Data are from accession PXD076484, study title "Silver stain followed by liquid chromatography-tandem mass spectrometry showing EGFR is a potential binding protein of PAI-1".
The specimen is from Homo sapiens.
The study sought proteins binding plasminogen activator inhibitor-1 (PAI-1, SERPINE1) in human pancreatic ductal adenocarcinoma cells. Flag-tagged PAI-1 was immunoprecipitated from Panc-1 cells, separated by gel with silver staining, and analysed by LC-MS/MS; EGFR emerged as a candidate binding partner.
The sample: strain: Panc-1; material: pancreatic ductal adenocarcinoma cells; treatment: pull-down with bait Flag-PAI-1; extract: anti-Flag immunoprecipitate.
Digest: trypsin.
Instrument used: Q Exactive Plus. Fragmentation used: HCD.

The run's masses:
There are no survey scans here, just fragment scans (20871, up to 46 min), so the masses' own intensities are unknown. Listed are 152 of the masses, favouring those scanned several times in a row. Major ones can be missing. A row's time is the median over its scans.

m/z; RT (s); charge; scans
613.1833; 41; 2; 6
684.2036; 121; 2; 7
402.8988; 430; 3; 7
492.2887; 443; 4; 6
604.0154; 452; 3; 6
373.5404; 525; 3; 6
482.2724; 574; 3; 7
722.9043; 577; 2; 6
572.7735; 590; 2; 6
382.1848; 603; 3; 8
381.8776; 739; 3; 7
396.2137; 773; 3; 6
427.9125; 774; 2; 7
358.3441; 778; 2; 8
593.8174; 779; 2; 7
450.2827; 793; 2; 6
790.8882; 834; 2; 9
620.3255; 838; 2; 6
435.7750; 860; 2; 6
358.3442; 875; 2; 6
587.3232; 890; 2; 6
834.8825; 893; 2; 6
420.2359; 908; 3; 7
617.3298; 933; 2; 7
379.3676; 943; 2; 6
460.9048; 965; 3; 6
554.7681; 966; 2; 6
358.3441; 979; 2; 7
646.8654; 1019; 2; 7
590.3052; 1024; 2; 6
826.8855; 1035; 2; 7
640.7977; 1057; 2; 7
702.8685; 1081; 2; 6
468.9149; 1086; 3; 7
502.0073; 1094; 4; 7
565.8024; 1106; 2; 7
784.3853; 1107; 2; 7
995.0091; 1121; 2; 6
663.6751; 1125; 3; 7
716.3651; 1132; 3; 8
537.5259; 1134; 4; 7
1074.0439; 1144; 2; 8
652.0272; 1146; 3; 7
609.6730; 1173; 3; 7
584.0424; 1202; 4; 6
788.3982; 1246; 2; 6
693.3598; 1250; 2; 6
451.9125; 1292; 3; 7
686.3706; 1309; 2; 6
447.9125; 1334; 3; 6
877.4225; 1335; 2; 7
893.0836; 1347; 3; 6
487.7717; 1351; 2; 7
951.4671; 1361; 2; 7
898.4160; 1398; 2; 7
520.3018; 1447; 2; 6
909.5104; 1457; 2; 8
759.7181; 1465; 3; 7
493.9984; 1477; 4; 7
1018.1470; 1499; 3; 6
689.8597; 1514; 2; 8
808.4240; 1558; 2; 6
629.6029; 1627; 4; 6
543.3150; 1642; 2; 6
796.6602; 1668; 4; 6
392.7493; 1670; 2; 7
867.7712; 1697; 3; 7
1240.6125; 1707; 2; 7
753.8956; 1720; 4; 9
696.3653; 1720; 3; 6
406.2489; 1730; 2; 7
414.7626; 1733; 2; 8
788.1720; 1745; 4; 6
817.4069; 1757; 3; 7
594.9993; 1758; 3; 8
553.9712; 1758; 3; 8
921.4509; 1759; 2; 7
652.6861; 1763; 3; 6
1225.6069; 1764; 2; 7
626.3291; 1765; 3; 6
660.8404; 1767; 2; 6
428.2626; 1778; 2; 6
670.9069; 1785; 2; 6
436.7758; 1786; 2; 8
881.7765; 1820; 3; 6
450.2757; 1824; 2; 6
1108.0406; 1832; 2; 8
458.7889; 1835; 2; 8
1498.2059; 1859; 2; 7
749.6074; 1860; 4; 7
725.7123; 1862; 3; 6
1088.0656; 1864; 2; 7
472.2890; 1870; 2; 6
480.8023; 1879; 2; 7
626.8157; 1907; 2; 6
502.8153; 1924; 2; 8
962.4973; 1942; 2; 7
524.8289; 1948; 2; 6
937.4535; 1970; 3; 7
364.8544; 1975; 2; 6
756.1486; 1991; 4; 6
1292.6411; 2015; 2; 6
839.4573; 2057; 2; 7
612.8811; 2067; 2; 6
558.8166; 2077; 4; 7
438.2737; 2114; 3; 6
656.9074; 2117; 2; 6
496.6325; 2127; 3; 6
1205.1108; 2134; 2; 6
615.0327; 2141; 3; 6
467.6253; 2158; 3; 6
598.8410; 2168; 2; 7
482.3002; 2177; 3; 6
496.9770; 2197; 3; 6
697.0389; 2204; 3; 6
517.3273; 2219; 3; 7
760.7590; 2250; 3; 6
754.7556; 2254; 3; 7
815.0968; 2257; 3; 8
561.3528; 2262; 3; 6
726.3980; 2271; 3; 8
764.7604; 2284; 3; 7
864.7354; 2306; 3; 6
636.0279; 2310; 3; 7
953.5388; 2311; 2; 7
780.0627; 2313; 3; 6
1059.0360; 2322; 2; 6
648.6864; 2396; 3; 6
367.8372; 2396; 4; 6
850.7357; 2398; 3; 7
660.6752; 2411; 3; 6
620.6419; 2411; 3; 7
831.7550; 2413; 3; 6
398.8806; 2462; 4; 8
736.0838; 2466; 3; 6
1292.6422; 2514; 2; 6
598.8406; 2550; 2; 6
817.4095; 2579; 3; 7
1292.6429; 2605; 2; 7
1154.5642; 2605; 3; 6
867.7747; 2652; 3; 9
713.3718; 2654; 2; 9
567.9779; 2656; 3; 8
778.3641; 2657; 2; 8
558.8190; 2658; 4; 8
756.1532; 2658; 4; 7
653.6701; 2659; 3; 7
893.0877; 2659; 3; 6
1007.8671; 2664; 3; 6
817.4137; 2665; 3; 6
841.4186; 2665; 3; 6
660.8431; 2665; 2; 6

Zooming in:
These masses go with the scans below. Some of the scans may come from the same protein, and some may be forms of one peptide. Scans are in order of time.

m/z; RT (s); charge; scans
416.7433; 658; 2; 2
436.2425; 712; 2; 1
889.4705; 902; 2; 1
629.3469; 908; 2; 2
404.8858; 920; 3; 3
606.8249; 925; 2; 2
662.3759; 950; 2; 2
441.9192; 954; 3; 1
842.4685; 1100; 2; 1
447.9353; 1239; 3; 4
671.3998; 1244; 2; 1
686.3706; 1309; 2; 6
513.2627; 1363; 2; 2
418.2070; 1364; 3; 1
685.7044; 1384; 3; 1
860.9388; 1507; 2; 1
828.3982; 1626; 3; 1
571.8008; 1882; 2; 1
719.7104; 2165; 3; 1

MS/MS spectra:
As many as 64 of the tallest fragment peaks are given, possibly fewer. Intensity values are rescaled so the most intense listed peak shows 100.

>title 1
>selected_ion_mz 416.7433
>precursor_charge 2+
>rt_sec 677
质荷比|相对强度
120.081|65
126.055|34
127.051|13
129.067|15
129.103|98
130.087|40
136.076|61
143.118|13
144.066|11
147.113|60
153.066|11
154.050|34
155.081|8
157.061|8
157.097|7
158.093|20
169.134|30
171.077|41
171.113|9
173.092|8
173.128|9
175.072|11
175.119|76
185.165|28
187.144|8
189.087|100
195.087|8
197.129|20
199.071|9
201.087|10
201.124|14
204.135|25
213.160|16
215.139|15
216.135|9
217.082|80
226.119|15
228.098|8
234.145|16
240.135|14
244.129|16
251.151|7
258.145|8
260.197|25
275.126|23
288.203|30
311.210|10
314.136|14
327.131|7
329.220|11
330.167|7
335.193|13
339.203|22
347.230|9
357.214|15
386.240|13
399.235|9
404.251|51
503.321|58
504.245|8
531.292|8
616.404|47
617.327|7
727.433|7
Assignment: SEIVGSIK
Probability: 0.99
Not ruled out: none close
From: AP-1 complex subunit mu-1 (AP1M1, Q9BXS5)
Explained peaks:
147.11,y1
260.20,y2
347.23,y3
404.25,y4
503.32,y5
616.40,y6
217.08,b2
330.17,b3
129.10,y1-H2O
130.09,y1-NH3
329.22,y3-H2O
386.24,y4-H2O
727.43,y7-H2O
199.07,b2-H2O
189.09,a2
226.12,int(VGS-H2O)
240.14,int(GSI-H2O)
244.13,int(VGS)
258.15,int(GSI)
357.21,int(IVGS)

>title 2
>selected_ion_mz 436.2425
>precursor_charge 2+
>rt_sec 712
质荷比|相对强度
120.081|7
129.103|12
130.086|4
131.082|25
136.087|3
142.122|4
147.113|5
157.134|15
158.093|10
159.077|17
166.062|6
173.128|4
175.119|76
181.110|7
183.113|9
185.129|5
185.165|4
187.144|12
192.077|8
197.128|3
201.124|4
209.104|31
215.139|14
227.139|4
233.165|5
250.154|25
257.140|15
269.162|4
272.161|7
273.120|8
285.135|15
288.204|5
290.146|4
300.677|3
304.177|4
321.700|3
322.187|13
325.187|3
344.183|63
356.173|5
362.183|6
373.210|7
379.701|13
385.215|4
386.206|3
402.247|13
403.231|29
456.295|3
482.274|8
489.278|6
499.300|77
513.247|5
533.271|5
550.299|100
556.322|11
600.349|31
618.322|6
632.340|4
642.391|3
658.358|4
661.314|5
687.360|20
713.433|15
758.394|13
Assignment: IAHFLDR
Probability: 0.99
Not ruled out: none close
From: Eukaryotic translation initiation factor 3 subunit E (EIF3E, P60228)
Explained peaks:
175.12,y1
290.15,y2
403.23,y3
550.30,y4
687.36,y5
344.18,y5 2+
758.39,y6
379.70,y6 2+
185.13,b2
322.19,b3
158.09,y1-NH3
273.12,y2-NH3
385.22,y3-H2O
386.21,y3-NH3
533.27,y4-NH3
304.18,b3-H2O
157.13,a2
181.11,int(AH-CO)
209.10,int(AH)
257.14,int(HF-CO)
285.14,int(HF)
356.17,int(AHF)
513.25,int(HFLD)
120.08,immonium F
Likely interfering peptide: SAITPGGLR (2+), giving b2 159.08, b3 272.16, y2 288.20, b4 373.21, y4 402.25, y5 499.30, y6 600.35, y7 713.43

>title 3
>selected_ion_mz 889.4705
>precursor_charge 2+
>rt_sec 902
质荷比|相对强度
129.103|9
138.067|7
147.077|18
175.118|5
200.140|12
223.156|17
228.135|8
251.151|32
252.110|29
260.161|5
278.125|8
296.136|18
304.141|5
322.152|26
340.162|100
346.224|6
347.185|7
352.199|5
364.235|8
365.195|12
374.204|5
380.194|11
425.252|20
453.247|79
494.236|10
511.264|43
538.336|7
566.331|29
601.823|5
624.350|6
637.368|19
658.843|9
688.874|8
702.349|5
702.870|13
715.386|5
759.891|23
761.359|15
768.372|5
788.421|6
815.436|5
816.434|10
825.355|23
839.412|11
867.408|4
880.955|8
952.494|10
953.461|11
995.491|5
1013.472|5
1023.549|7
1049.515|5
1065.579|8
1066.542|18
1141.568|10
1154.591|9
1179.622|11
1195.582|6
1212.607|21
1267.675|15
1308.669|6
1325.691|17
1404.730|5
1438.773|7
Assignment: TTHLIAKEEMIHNLQ
Probability: 0.99
Not ruled out: none close
From: 26S proteasome non-ATPase regulatory subunit 12 (PSMD12, O00232)
Explained peaks:
147.08,y1
260.16,y2
374.20,y3
511.26,y4
624.35,y5
1013.47,y8
1141.57,y9
1212.61,y10
1325.69,y11
1438.77,y12
788.42,y13 2+
340.16,b3
453.25,b4
566.33,b5
637.37,b6
1023.55,b9
1154.59,b10
1267.68,b11
1404.73,b12
702.87,b12 2+
759.89,b13 2+
816.43,b14 2+
494.24,y4-NH3
867.41,y7-NH3
1195.58,y10-NH3
1308.67,y11-NH3
322.15,b3-H2O
425.25,a4
538.34,a5
880.96,parent-NH3 2+
200.14,int(AK)
223.16,int(HL-CO)
228.14,int(NL)
251.15,int(HL)
252.11,int(HN)
352.20,int(THL)
364.24,int(HLI)
365.20,int(IHN)

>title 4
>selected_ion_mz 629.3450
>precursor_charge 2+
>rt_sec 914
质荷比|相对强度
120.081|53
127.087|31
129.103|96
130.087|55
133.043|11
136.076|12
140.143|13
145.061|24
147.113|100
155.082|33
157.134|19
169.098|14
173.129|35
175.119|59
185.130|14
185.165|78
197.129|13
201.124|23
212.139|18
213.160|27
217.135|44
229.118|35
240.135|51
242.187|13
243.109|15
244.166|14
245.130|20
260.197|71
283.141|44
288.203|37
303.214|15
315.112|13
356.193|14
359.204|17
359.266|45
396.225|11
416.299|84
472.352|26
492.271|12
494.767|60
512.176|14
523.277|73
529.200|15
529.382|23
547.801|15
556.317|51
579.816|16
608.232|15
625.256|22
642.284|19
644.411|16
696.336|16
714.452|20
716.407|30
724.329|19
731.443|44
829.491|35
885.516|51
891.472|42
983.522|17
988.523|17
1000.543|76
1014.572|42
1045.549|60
Assignment: GSIDGNNQLVIK
Probability: 0.99
Not ruled out: none close
From: Eukaryotic translation initiation factor 2 subunit 2 (EIF2S2, P20042)
Explained peaks:
147.11,y1
260.20,y2
359.27,y3
472.35,y4
714.45,y6
885.52,y8
1000.54,y9
145.06,b2
129.10,y1-H2O
130.09,y1-NH3
242.19,y2-H2O
983.52,y9-NH3
240.14,b3-H2O
356.19,int(NQL)

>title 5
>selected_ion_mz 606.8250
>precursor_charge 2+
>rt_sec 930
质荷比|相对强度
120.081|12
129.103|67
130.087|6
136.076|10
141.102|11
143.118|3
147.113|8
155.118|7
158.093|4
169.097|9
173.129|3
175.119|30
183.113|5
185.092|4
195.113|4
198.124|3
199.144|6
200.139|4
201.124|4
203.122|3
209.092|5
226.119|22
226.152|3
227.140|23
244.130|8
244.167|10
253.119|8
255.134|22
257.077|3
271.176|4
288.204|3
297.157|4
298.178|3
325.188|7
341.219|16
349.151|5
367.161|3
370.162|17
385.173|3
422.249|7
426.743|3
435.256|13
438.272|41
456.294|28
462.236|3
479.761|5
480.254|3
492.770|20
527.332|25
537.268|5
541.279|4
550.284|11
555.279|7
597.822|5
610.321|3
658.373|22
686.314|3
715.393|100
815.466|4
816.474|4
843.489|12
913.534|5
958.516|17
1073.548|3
Assignment: LREKMWHGR
Probability: 0.90
Not ruled out: none close
From: Anoctamin-9 (ANO9, A1A5B4)
Explained peaks:
175.12,y1
555.28,y4
550.28,y8 2+
527.33,b4
658.37,b5
158.09,y1-NH3
537.27,y4-H2O
541.28,y8-H2O 2+
597.82,parent-H2O 2+
Likely interfering peptide: APQVYTIPPPK (2+), giving y1 147.11, b2 169.10, y2 244.17, b3 297.16, y3 341.22, y4 438.27, y7 815.47

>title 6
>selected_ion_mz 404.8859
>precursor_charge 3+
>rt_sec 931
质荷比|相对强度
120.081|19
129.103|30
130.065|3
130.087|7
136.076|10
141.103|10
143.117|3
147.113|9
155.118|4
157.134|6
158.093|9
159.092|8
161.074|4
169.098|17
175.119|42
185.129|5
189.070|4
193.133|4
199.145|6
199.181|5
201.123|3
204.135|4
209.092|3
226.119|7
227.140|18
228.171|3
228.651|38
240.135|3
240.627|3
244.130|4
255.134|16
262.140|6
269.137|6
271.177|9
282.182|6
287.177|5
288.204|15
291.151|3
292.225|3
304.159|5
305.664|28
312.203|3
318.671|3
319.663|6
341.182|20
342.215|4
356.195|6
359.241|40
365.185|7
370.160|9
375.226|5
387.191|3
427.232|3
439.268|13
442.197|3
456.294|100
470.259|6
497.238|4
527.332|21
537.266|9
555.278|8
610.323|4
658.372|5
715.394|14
Same neutral mass as scan 5, in a different charge state and at about the same time. Shared peaks include that scan's b4, b5, y1 and y4.
Assignment: LREKMWHGR
Probability: 0.75
Not ruled out: other, probability 0.25
From: Anoctamin-9 (ANO9, A1A5B4), if the peptide is right
Explained peaks:
175.12,y1
555.28,y4
527.33,b4
658.37,b5
158.09,y1-NH3
537.27,y4-H2O
159.09,immonium W

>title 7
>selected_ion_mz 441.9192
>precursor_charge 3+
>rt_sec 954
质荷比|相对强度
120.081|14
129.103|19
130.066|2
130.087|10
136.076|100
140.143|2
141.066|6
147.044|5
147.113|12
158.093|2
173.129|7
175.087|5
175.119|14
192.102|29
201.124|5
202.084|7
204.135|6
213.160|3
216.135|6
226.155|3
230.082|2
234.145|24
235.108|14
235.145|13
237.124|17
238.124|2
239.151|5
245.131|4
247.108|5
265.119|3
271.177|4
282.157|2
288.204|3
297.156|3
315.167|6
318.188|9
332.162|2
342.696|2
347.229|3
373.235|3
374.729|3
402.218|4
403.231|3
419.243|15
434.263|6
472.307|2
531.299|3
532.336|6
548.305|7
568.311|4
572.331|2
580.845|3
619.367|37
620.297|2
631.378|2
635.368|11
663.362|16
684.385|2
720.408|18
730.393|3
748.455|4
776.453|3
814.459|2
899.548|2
Assignment: YVRPFLNSISK
Probability: 0.99
Not ruled out: none close
From: 26S proteasome non-ATPase regulatory subunit 11 (PSMD11, O00231)
Explained peaks:
147.11,y1
234.15,y2
347.23,y3
434.26,y4
548.31,y5
580.85,y10 2+
419.24,b3
663.36,b5
776.45,b6
129.10,y1-H2O
130.09,y1-NH3
216.14,y2-H2O
572.33,y10-NH3 2+
245.13,b2-H2O
402.22,b3-NH3
235.15,a2
635.37,a5
748.46,a6
173.13,int(SI-CO)
201.12,int(SI)
202.08,int(NS)
297.16,int(LNS-H2O)
315.17,int(LNS)
120.08,immonium F
136.08,immonium Y

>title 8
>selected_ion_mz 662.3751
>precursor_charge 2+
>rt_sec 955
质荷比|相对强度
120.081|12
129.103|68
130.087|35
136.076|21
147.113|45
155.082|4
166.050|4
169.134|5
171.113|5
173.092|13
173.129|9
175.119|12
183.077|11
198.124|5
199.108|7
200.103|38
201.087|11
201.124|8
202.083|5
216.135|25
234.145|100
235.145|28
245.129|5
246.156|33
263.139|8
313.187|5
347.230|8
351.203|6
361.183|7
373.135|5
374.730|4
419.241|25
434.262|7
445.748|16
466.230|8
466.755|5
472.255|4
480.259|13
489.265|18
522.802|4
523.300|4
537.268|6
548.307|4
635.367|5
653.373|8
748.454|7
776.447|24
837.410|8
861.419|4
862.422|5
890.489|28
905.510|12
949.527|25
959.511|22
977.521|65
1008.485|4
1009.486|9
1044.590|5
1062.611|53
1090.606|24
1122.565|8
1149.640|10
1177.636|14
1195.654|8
The same neutral mass as scan 7, in a different charge state and at about the same time. The peaks in common include scan 7's b3, b6, y1, y2, y3, y4 and y5.
Assignment: YVRPFLNSISK
Probability: 0.99
Not ruled out: none close
From: 26S proteasome non-ATPase regulatory subunit 11 (PSMD11, O00231)
Explained peaks:
147.11,y1
234.15,y2
347.23,y3
434.26,y4
548.31,y5
905.51,y8
263.14,b2
419.24,b3
776.45,b6
890.49,b7
445.75,b7 2+
977.52,b8
489.27,b8 2+
1090.61,b9
1177.64,b10
129.10,y1-H2O
130.09,y1-NH3
216.14,y2-H2O
1044.59,y9-NH3
522.80,y9-NH3 2+
245.13,b2-H2O
959.51,b8-H2O
480.26,b8-H2O 2+
235.15,a2
748.45,a6
949.53,a8
1062.61,a9
1149.64,a10
653.37,parent-H2O 2+
173.13,int(SI-CO)
201.12,int(SI)
202.08,int(NS)
472.26,int(PFLN)
120.08,immonium F
136.08,immonium Y
523.30,y9-NH3 2+ iso1

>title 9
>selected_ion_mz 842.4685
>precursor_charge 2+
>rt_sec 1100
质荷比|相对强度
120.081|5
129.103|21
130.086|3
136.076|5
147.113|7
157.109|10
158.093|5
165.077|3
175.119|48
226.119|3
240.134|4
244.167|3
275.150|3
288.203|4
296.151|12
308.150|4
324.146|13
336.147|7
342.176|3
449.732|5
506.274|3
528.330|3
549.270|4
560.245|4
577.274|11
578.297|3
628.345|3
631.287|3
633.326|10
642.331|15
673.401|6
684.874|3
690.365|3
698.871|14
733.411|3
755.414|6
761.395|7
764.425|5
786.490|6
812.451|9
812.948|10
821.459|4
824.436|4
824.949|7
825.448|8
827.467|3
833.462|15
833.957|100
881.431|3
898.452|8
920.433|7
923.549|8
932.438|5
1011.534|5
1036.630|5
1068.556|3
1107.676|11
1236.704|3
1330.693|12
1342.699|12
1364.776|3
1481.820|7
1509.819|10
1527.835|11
Assignment: RYQEALHLGSQLLR
Probability: 0.99
Not ruled out: none close
From: 26S proteasome non-ATPase regulatory subunit 11 (PSMD11, O00231)
Explained peaks:
175.12,y1
288.20,y2
673.40,y6
786.49,y7
923.55,y8
1036.63,y9
1107.68,y10
1236.70,y11
1364.78,y12
1527.84,y13
764.43,y13 2+
577.27,b4
761.40,b6
898.45,b7
449.73,b7 2+
1011.53,b8
506.27,b8 2+
1068.56,b9
578.30,b10 2+
642.33,b11 2+
698.87,b12 2+
1509.82,b13
755.41,b13 2+
157.11,y1-H2O
158.09,y1-NH3
560.25,b4-NH3
631.29,b5-NH3
881.43,b7-NH3
633.33,b11-H2O 2+
690.37,b12-NH3 2+
1481.82,a13
833.46,parent-H2O 2+
833.96,parent-NH3 2+
136.08,immonium Y

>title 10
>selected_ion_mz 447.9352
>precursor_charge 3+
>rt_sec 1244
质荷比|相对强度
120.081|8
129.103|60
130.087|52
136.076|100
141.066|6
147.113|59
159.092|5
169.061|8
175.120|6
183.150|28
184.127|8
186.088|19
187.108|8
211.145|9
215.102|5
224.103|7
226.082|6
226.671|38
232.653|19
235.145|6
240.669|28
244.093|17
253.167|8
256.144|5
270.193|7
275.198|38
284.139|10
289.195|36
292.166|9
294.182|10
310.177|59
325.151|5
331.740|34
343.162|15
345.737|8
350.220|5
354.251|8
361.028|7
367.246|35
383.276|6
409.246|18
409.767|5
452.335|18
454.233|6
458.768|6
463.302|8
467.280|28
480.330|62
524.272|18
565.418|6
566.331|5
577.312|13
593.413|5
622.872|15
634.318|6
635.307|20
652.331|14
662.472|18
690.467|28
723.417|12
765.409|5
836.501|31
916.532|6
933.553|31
Assignment: KLTYLRGIYSK
Probability: 0.65
Not ruled out: KLTYLRGISYK, probability 0.10; other, probability 0.25
From: Rho GTPase-activating protein 20 (ARHGAP20, Q9P2F6), if the peptide is right
Explained peaks, assuming the first:
147.11,y1
723.42,y6
836.50,y7
129.10,y1-H2O
130.09,y1-NH3
136.08,immonium Y

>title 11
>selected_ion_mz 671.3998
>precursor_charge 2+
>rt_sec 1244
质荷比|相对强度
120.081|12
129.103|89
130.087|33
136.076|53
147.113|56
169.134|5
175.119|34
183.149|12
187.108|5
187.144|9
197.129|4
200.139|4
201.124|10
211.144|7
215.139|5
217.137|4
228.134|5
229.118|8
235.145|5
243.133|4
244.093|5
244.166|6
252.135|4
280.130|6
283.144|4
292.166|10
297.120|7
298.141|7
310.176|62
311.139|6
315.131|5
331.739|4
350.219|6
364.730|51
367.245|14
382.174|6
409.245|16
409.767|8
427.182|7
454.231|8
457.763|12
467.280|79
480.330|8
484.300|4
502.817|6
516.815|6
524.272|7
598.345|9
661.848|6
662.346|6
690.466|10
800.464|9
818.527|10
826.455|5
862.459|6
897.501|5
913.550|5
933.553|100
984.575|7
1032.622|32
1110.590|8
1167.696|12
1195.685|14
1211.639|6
Assignment: KLTYLRGISYK
Probability: 0.35
Not ruled out: other, probability 0.65
Explained peaks:
147.11,y1
310.18,y2
1032.62,b9
516.82,b9 2+
1195.69,b10
598.35,b10 2+
129.10,y1-H2O
130.09,y1-NH3
292.17,y2-H2O
1167.70,a10
136.08,immonium Y

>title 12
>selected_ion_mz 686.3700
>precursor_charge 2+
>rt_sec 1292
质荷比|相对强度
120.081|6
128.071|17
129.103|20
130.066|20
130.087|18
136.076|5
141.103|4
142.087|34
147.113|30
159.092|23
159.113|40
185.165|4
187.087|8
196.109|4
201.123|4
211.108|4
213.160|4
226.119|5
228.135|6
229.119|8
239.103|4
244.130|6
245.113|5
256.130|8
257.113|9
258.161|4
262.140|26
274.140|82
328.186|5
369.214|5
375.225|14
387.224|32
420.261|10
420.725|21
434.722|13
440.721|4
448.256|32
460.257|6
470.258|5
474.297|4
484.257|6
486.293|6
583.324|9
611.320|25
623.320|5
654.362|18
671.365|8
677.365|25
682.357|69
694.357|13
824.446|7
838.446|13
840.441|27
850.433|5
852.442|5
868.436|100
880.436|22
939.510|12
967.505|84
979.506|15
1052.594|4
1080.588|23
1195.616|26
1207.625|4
Assignment: unidentified

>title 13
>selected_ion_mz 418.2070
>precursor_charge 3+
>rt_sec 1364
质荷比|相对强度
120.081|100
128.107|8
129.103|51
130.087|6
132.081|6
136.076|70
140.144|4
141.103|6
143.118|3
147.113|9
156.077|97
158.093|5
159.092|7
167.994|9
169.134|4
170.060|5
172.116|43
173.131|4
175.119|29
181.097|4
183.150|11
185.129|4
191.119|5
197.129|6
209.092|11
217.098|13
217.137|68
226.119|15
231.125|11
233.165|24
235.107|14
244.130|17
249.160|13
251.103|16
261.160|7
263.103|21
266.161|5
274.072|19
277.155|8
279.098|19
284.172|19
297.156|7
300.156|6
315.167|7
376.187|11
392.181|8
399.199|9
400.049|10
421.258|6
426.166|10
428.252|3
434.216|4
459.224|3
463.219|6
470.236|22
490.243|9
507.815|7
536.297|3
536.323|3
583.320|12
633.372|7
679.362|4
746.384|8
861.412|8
Assignment: MLFDYLADKH
Probability: 0.99
Not ruled out: none close
From: Eukaryotic translation initiation factor 3 subunit E (EIF3E, P60228)
Explained peaks:
156.08,y1
284.17,y2
399.20,y3
470.24,y4
583.32,y5
746.38,y6
861.41,y7
266.16,y2-H2O
217.14,a2
185.13,int(LA)
233.17,int(LF-CO)
235.11,int(FD-CO)
244.13,int(DK)
249.16,int(YL-CO)
251.10,int(DY-CO)
261.16,int(LF)
263.10,int(FD)
277.16,int(YL)
279.10,int(DY)
300.16,int(LAD)
315.17,int(ADK)
376.19,int(LFD)
392.18,int(DYL)
426.17,int(FDY)
428.25,int(LADK)
463.22,int(DYLA)
120.08,immonium F
136.08,immonium Y

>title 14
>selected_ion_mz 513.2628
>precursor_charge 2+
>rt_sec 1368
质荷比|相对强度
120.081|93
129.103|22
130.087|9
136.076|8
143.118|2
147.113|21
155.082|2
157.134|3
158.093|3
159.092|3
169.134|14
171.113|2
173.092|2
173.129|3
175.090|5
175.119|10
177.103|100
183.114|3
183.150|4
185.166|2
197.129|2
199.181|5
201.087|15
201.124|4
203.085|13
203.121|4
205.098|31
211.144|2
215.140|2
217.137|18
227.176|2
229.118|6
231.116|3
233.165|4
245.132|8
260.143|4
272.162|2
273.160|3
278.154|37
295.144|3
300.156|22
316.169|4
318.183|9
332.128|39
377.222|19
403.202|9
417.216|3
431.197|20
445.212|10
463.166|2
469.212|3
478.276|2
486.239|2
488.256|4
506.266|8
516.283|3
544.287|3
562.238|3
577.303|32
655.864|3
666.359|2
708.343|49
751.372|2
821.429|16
Assignment: GFIMAEVMK
Probability: 0.99
Not ruled out: none close
From: Obg-like ATPase 1 (OLA1, Q9NTK5)
Explained peaks:
147.11,y1
278.15,y2
377.22,y3
506.27,y4
577.30,y5
708.34,y6
821.43,y7
205.10,b2
318.18,b3
129.10,y1-H2O
130.09,y1-NH3
260.14,y2-H2O
488.26,y4-H2O
177.10,a2
173.09,int(AE-CO)
175.09,int(MA-CO)
201.09,int(AE)
201.12,int(EV-CO)
203.09,int(MA)
203.12,int(VM-CO)
217.14,int(IM-CO)
229.12,int(EV)
231.12,int(VM)
245.13,int(IM)
300.16,int(AEV)
316.17,int(IMA)
332.13,int(MAE)
431.20,int(MAEV)
445.21,int(IMAE)
120.08,immonium F

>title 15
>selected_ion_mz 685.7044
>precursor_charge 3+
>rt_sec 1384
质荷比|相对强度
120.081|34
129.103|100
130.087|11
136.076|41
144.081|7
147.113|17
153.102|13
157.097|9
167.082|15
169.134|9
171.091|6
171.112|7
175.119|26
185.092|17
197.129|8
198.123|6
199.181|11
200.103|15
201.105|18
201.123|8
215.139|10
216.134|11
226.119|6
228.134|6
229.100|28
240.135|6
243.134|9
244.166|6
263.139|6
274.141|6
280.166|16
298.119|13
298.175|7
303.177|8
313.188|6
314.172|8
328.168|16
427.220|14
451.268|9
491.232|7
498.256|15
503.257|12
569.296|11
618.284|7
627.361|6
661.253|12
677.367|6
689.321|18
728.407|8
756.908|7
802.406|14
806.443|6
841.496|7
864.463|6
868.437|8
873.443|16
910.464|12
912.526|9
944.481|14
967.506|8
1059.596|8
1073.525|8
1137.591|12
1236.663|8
Assignment: SKPMVYLVNLSEKDYIR
Probability: 0.99
Not ruled out: none close
From: Obg-like ATPase 1 (OLA1, Q9NTK5)
Explained peaks:
175.12,y1
451.27,y3
910.46,y7
1137.59,y9
569.30,y9 2+
1236.66,y10
756.91,y12 2+
806.44,y13 2+
216.13,b2
313.19,b3
157.10,b3 2+
677.37,y5-NH3
198.12,b2-H2O
328.17,int(PMV)
491.23,int(PMVY)
136.08,immonium Y

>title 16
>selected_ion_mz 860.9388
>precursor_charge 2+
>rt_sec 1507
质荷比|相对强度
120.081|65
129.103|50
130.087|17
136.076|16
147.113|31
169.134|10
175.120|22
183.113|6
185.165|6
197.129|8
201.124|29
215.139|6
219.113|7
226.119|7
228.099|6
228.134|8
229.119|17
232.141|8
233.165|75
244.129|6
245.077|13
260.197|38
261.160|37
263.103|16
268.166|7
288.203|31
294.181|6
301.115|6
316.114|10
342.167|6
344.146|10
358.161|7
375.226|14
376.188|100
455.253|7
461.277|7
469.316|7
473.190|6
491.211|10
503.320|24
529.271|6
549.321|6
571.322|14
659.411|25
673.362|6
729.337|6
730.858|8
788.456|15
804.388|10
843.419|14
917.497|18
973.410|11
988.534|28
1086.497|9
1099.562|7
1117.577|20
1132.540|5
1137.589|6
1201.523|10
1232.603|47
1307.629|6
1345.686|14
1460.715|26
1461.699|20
Assignment: IFDIDEAEEGVKDLK
Probability: 0.99
Not ruled out: none close
From: Eukaryotic translation initiation factor 2 subunit 2 (EIF2S2, P20042)
Explained peaks:
147.11,y1
260.20,y2
375.23,y3
503.32,y4
659.41,y6
788.46,y7
917.50,y8
988.53,y9
1117.58,y10
1232.60,y11
1345.69,y12
1460.72,y13
730.86,y13 2+
261.16,b2
376.19,b3
129.10,y1-H2O
130.09,y1-NH3
1099.56,y10-H2O
233.17,a2
201.12,int(DI-CO)
229.12,int(DI)
244.13,int(KD)
245.08,int(DE)
263.10,int(FD)
316.11,int(DEA)
344.15,int(DID)
358.16,int(IDE)
473.19,int(DIDE)
491.21,int(FDID)
120.08,immonium F

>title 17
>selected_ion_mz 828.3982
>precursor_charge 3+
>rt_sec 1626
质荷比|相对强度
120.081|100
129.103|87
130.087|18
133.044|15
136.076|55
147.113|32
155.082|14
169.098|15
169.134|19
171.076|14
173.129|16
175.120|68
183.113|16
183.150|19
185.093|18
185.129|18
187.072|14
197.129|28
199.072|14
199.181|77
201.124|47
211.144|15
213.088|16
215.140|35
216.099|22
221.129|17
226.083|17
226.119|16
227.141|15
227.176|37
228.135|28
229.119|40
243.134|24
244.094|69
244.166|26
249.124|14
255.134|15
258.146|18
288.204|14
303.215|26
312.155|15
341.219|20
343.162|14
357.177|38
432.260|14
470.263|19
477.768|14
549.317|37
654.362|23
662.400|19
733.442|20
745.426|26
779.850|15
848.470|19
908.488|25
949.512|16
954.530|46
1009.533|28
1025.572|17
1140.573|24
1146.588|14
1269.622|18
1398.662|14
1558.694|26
Assignment: ILNEIDAGVC(+57.02)EEMTYAEIEKR
Probability: 0.99
Not ruled out: none close
From: 6-phosphofructo-2-kinase/fructose-2,6-bisphosphatase 2 (PFKFB2, O60825)
Explained peaks:
175.12,y1
303.22,y2
432.26,y3
745.43,y6
908.49,y7
1009.53,y8
1140.57,y9
1269.62,y10
1398.66,y11
1558.69,y12
779.85,y12 2+
227.18,b2
341.22,b3
470.26,b4
199.18,a2
228.14,int(AGV)
244.09,int(DAG)
343.16,int(DAGV)
357.18,int(LNE)
133.04,immonium C(cam)
136.08,immonium Y

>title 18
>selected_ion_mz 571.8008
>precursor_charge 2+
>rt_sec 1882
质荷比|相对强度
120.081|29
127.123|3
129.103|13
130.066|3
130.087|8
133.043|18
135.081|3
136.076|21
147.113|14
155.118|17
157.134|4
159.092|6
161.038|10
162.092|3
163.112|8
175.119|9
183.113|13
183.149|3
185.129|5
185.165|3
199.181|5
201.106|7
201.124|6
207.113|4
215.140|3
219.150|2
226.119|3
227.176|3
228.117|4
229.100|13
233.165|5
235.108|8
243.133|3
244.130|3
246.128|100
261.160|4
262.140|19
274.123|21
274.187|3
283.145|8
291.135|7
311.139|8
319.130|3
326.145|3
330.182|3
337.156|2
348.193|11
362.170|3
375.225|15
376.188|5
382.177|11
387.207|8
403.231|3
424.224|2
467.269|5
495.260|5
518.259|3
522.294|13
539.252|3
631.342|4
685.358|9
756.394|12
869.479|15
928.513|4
Assignment: C(+57.02)LLAYFLDK
Probability: 0.99
Not ruled out: none close
From: 6-phosphofructo-2-kinase/fructose-2,6-bisphosphatase 2 (PFKFB2, O60825) (or a close relative)
Explained peaks:
147.11,y1
262.14,y2
375.23,y3
522.29,y4
685.36,y5
756.39,y6
869.48,y7
274.12,b2
387.21,b3
129.10,y1-H2O
130.09,y1-NH3
244.13,y2-H2O
133.04,a1
246.13,a2
157.13,int(LA-CO)
185.13,int(LA)
199.18,int(LL-CO)
207.11,int(AY-CO)
227.18,int(LL)
233.17,int(FL-CO)
235.11,int(AY)
261.16,int(FL)
283.15,int(YF-CO)
311.14,int(YF)
348.19,int(LAY)
376.19,int(FLD)
382.18,int(AYF)
424.22,int(YFL)
495.26,int(LAYF)
539.25,int(YFLD)
120.08,immonium F
136.08,immonium Y

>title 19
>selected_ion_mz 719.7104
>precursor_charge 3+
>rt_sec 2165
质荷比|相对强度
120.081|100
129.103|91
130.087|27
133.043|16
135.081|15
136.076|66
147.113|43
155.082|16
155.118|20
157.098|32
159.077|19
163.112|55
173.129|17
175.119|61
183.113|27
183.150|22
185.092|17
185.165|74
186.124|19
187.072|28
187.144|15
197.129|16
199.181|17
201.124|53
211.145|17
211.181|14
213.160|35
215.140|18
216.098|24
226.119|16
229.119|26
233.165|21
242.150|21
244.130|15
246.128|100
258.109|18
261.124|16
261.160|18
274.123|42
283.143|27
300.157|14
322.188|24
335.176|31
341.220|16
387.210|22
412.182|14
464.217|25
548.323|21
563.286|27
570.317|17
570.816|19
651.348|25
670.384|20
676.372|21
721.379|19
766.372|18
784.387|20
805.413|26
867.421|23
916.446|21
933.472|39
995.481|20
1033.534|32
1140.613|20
Assignment: C(+57.02)LLAYFLDKGADELPYLR
Probability: 0.90
Not ruled out: none close
From: 6-phosphofructo-2-kinase/fructose-2,6-bisphosphatase 2 (PFKFB2, O60825)
Explained peaks:
175.12,y1
548.32,y4
1033.53,y9
274.12,b2
387.21,b3
805.41,b14 2+
133.04,a1
246.13,a2
120.08,immonium F
136.08,immonium Y
Likely interfering peptide: VIQGDGVDINTLQEIVEGMK (3+), giving y1 147.11, b2 213.16, y3 335.18, b3 341.22, y4 464.22, y5 563.29, y6 676.37, b8 784.39, y8 933.47

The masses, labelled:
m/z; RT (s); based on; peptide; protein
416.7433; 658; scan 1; SEIVGSIK; AP1M1
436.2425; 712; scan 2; IAHFLDR; EIF3E
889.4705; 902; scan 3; TTHLIAKEEMIHNLQ; PSMD12
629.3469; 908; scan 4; GSIDGNNQLVIK; EIF2S2
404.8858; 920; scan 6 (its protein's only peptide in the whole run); LREKMWHGR (uncertain); ANO9, if the peptide is right (rests on one peptide)
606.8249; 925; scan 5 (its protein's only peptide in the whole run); LREKMWHGR; ANO9 (rests on one peptide)
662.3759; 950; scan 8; YVRPFLNSISK; PSMD11
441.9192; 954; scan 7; YVRPFLNSISK; PSMD11
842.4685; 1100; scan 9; RYQEALHLGSQLLR; PSMD11
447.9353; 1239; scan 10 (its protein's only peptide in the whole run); KLTYLRGIYSK (uncertain); ARHGAP20, if the peptide is right (rests on one peptide)
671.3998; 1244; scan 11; KLTYLRGISYK (only a guess); -
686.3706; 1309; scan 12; unknown; -
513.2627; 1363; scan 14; GFIMAEVMK; OLA1
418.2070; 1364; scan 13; MLFDYLADKH; EIF3E
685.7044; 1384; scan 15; SKPMVYLVNLSEKDYIR; OLA1
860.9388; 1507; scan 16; IFDIDEAEEGVKDLK; EIF2S2
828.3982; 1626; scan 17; ILNEIDAGVC(+57.02)EEMTYAEIEKR; PFKFB2
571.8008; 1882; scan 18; C(+57.02)LLAYFLDK; PFKFB2 (or a close relative)
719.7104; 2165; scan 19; C(+57.02)LLAYFLDKGADELPYLR; PFKFB2

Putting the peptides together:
- Scans 2 and 13: 2 peptides of Eukaryotic translation initiation factor 3 subunit E (EIF3E, P60228). These scans cover residues 10-16 and 112-121 of its 445 residues.
- Scans 4 and 16: 2 peptides of Eukaryotic translation initiation factor 2 subunit 2 (EIF2S2, P20042). These scans cover residues 88-102 and 248-259 of its 333 residues.
- Scans 7, 8 and 9: 2 peptides of 26S proteasome non-ATPase regulatory subunit 11 (PSMD11, O00231). These scans cover residues 72-82 and 142-155 of its 422 residues.
- Scans 14 and 15: 2 peptides of Obg-like ATPase 1 (OLA1, Q9NTK5). These scans cover residues 222-238 and 341-349 of its 396 residues.
- Scans 17, 18 and 19: 3 peptides of 6-phosphofructo-2-kinase/fructose-2,6-bisphosphatase 2 (PFKFB2, O60825). These scans cover residues 323-343 and 397-414 of its 505 residues. 1 of the peptides could also come from a close relative.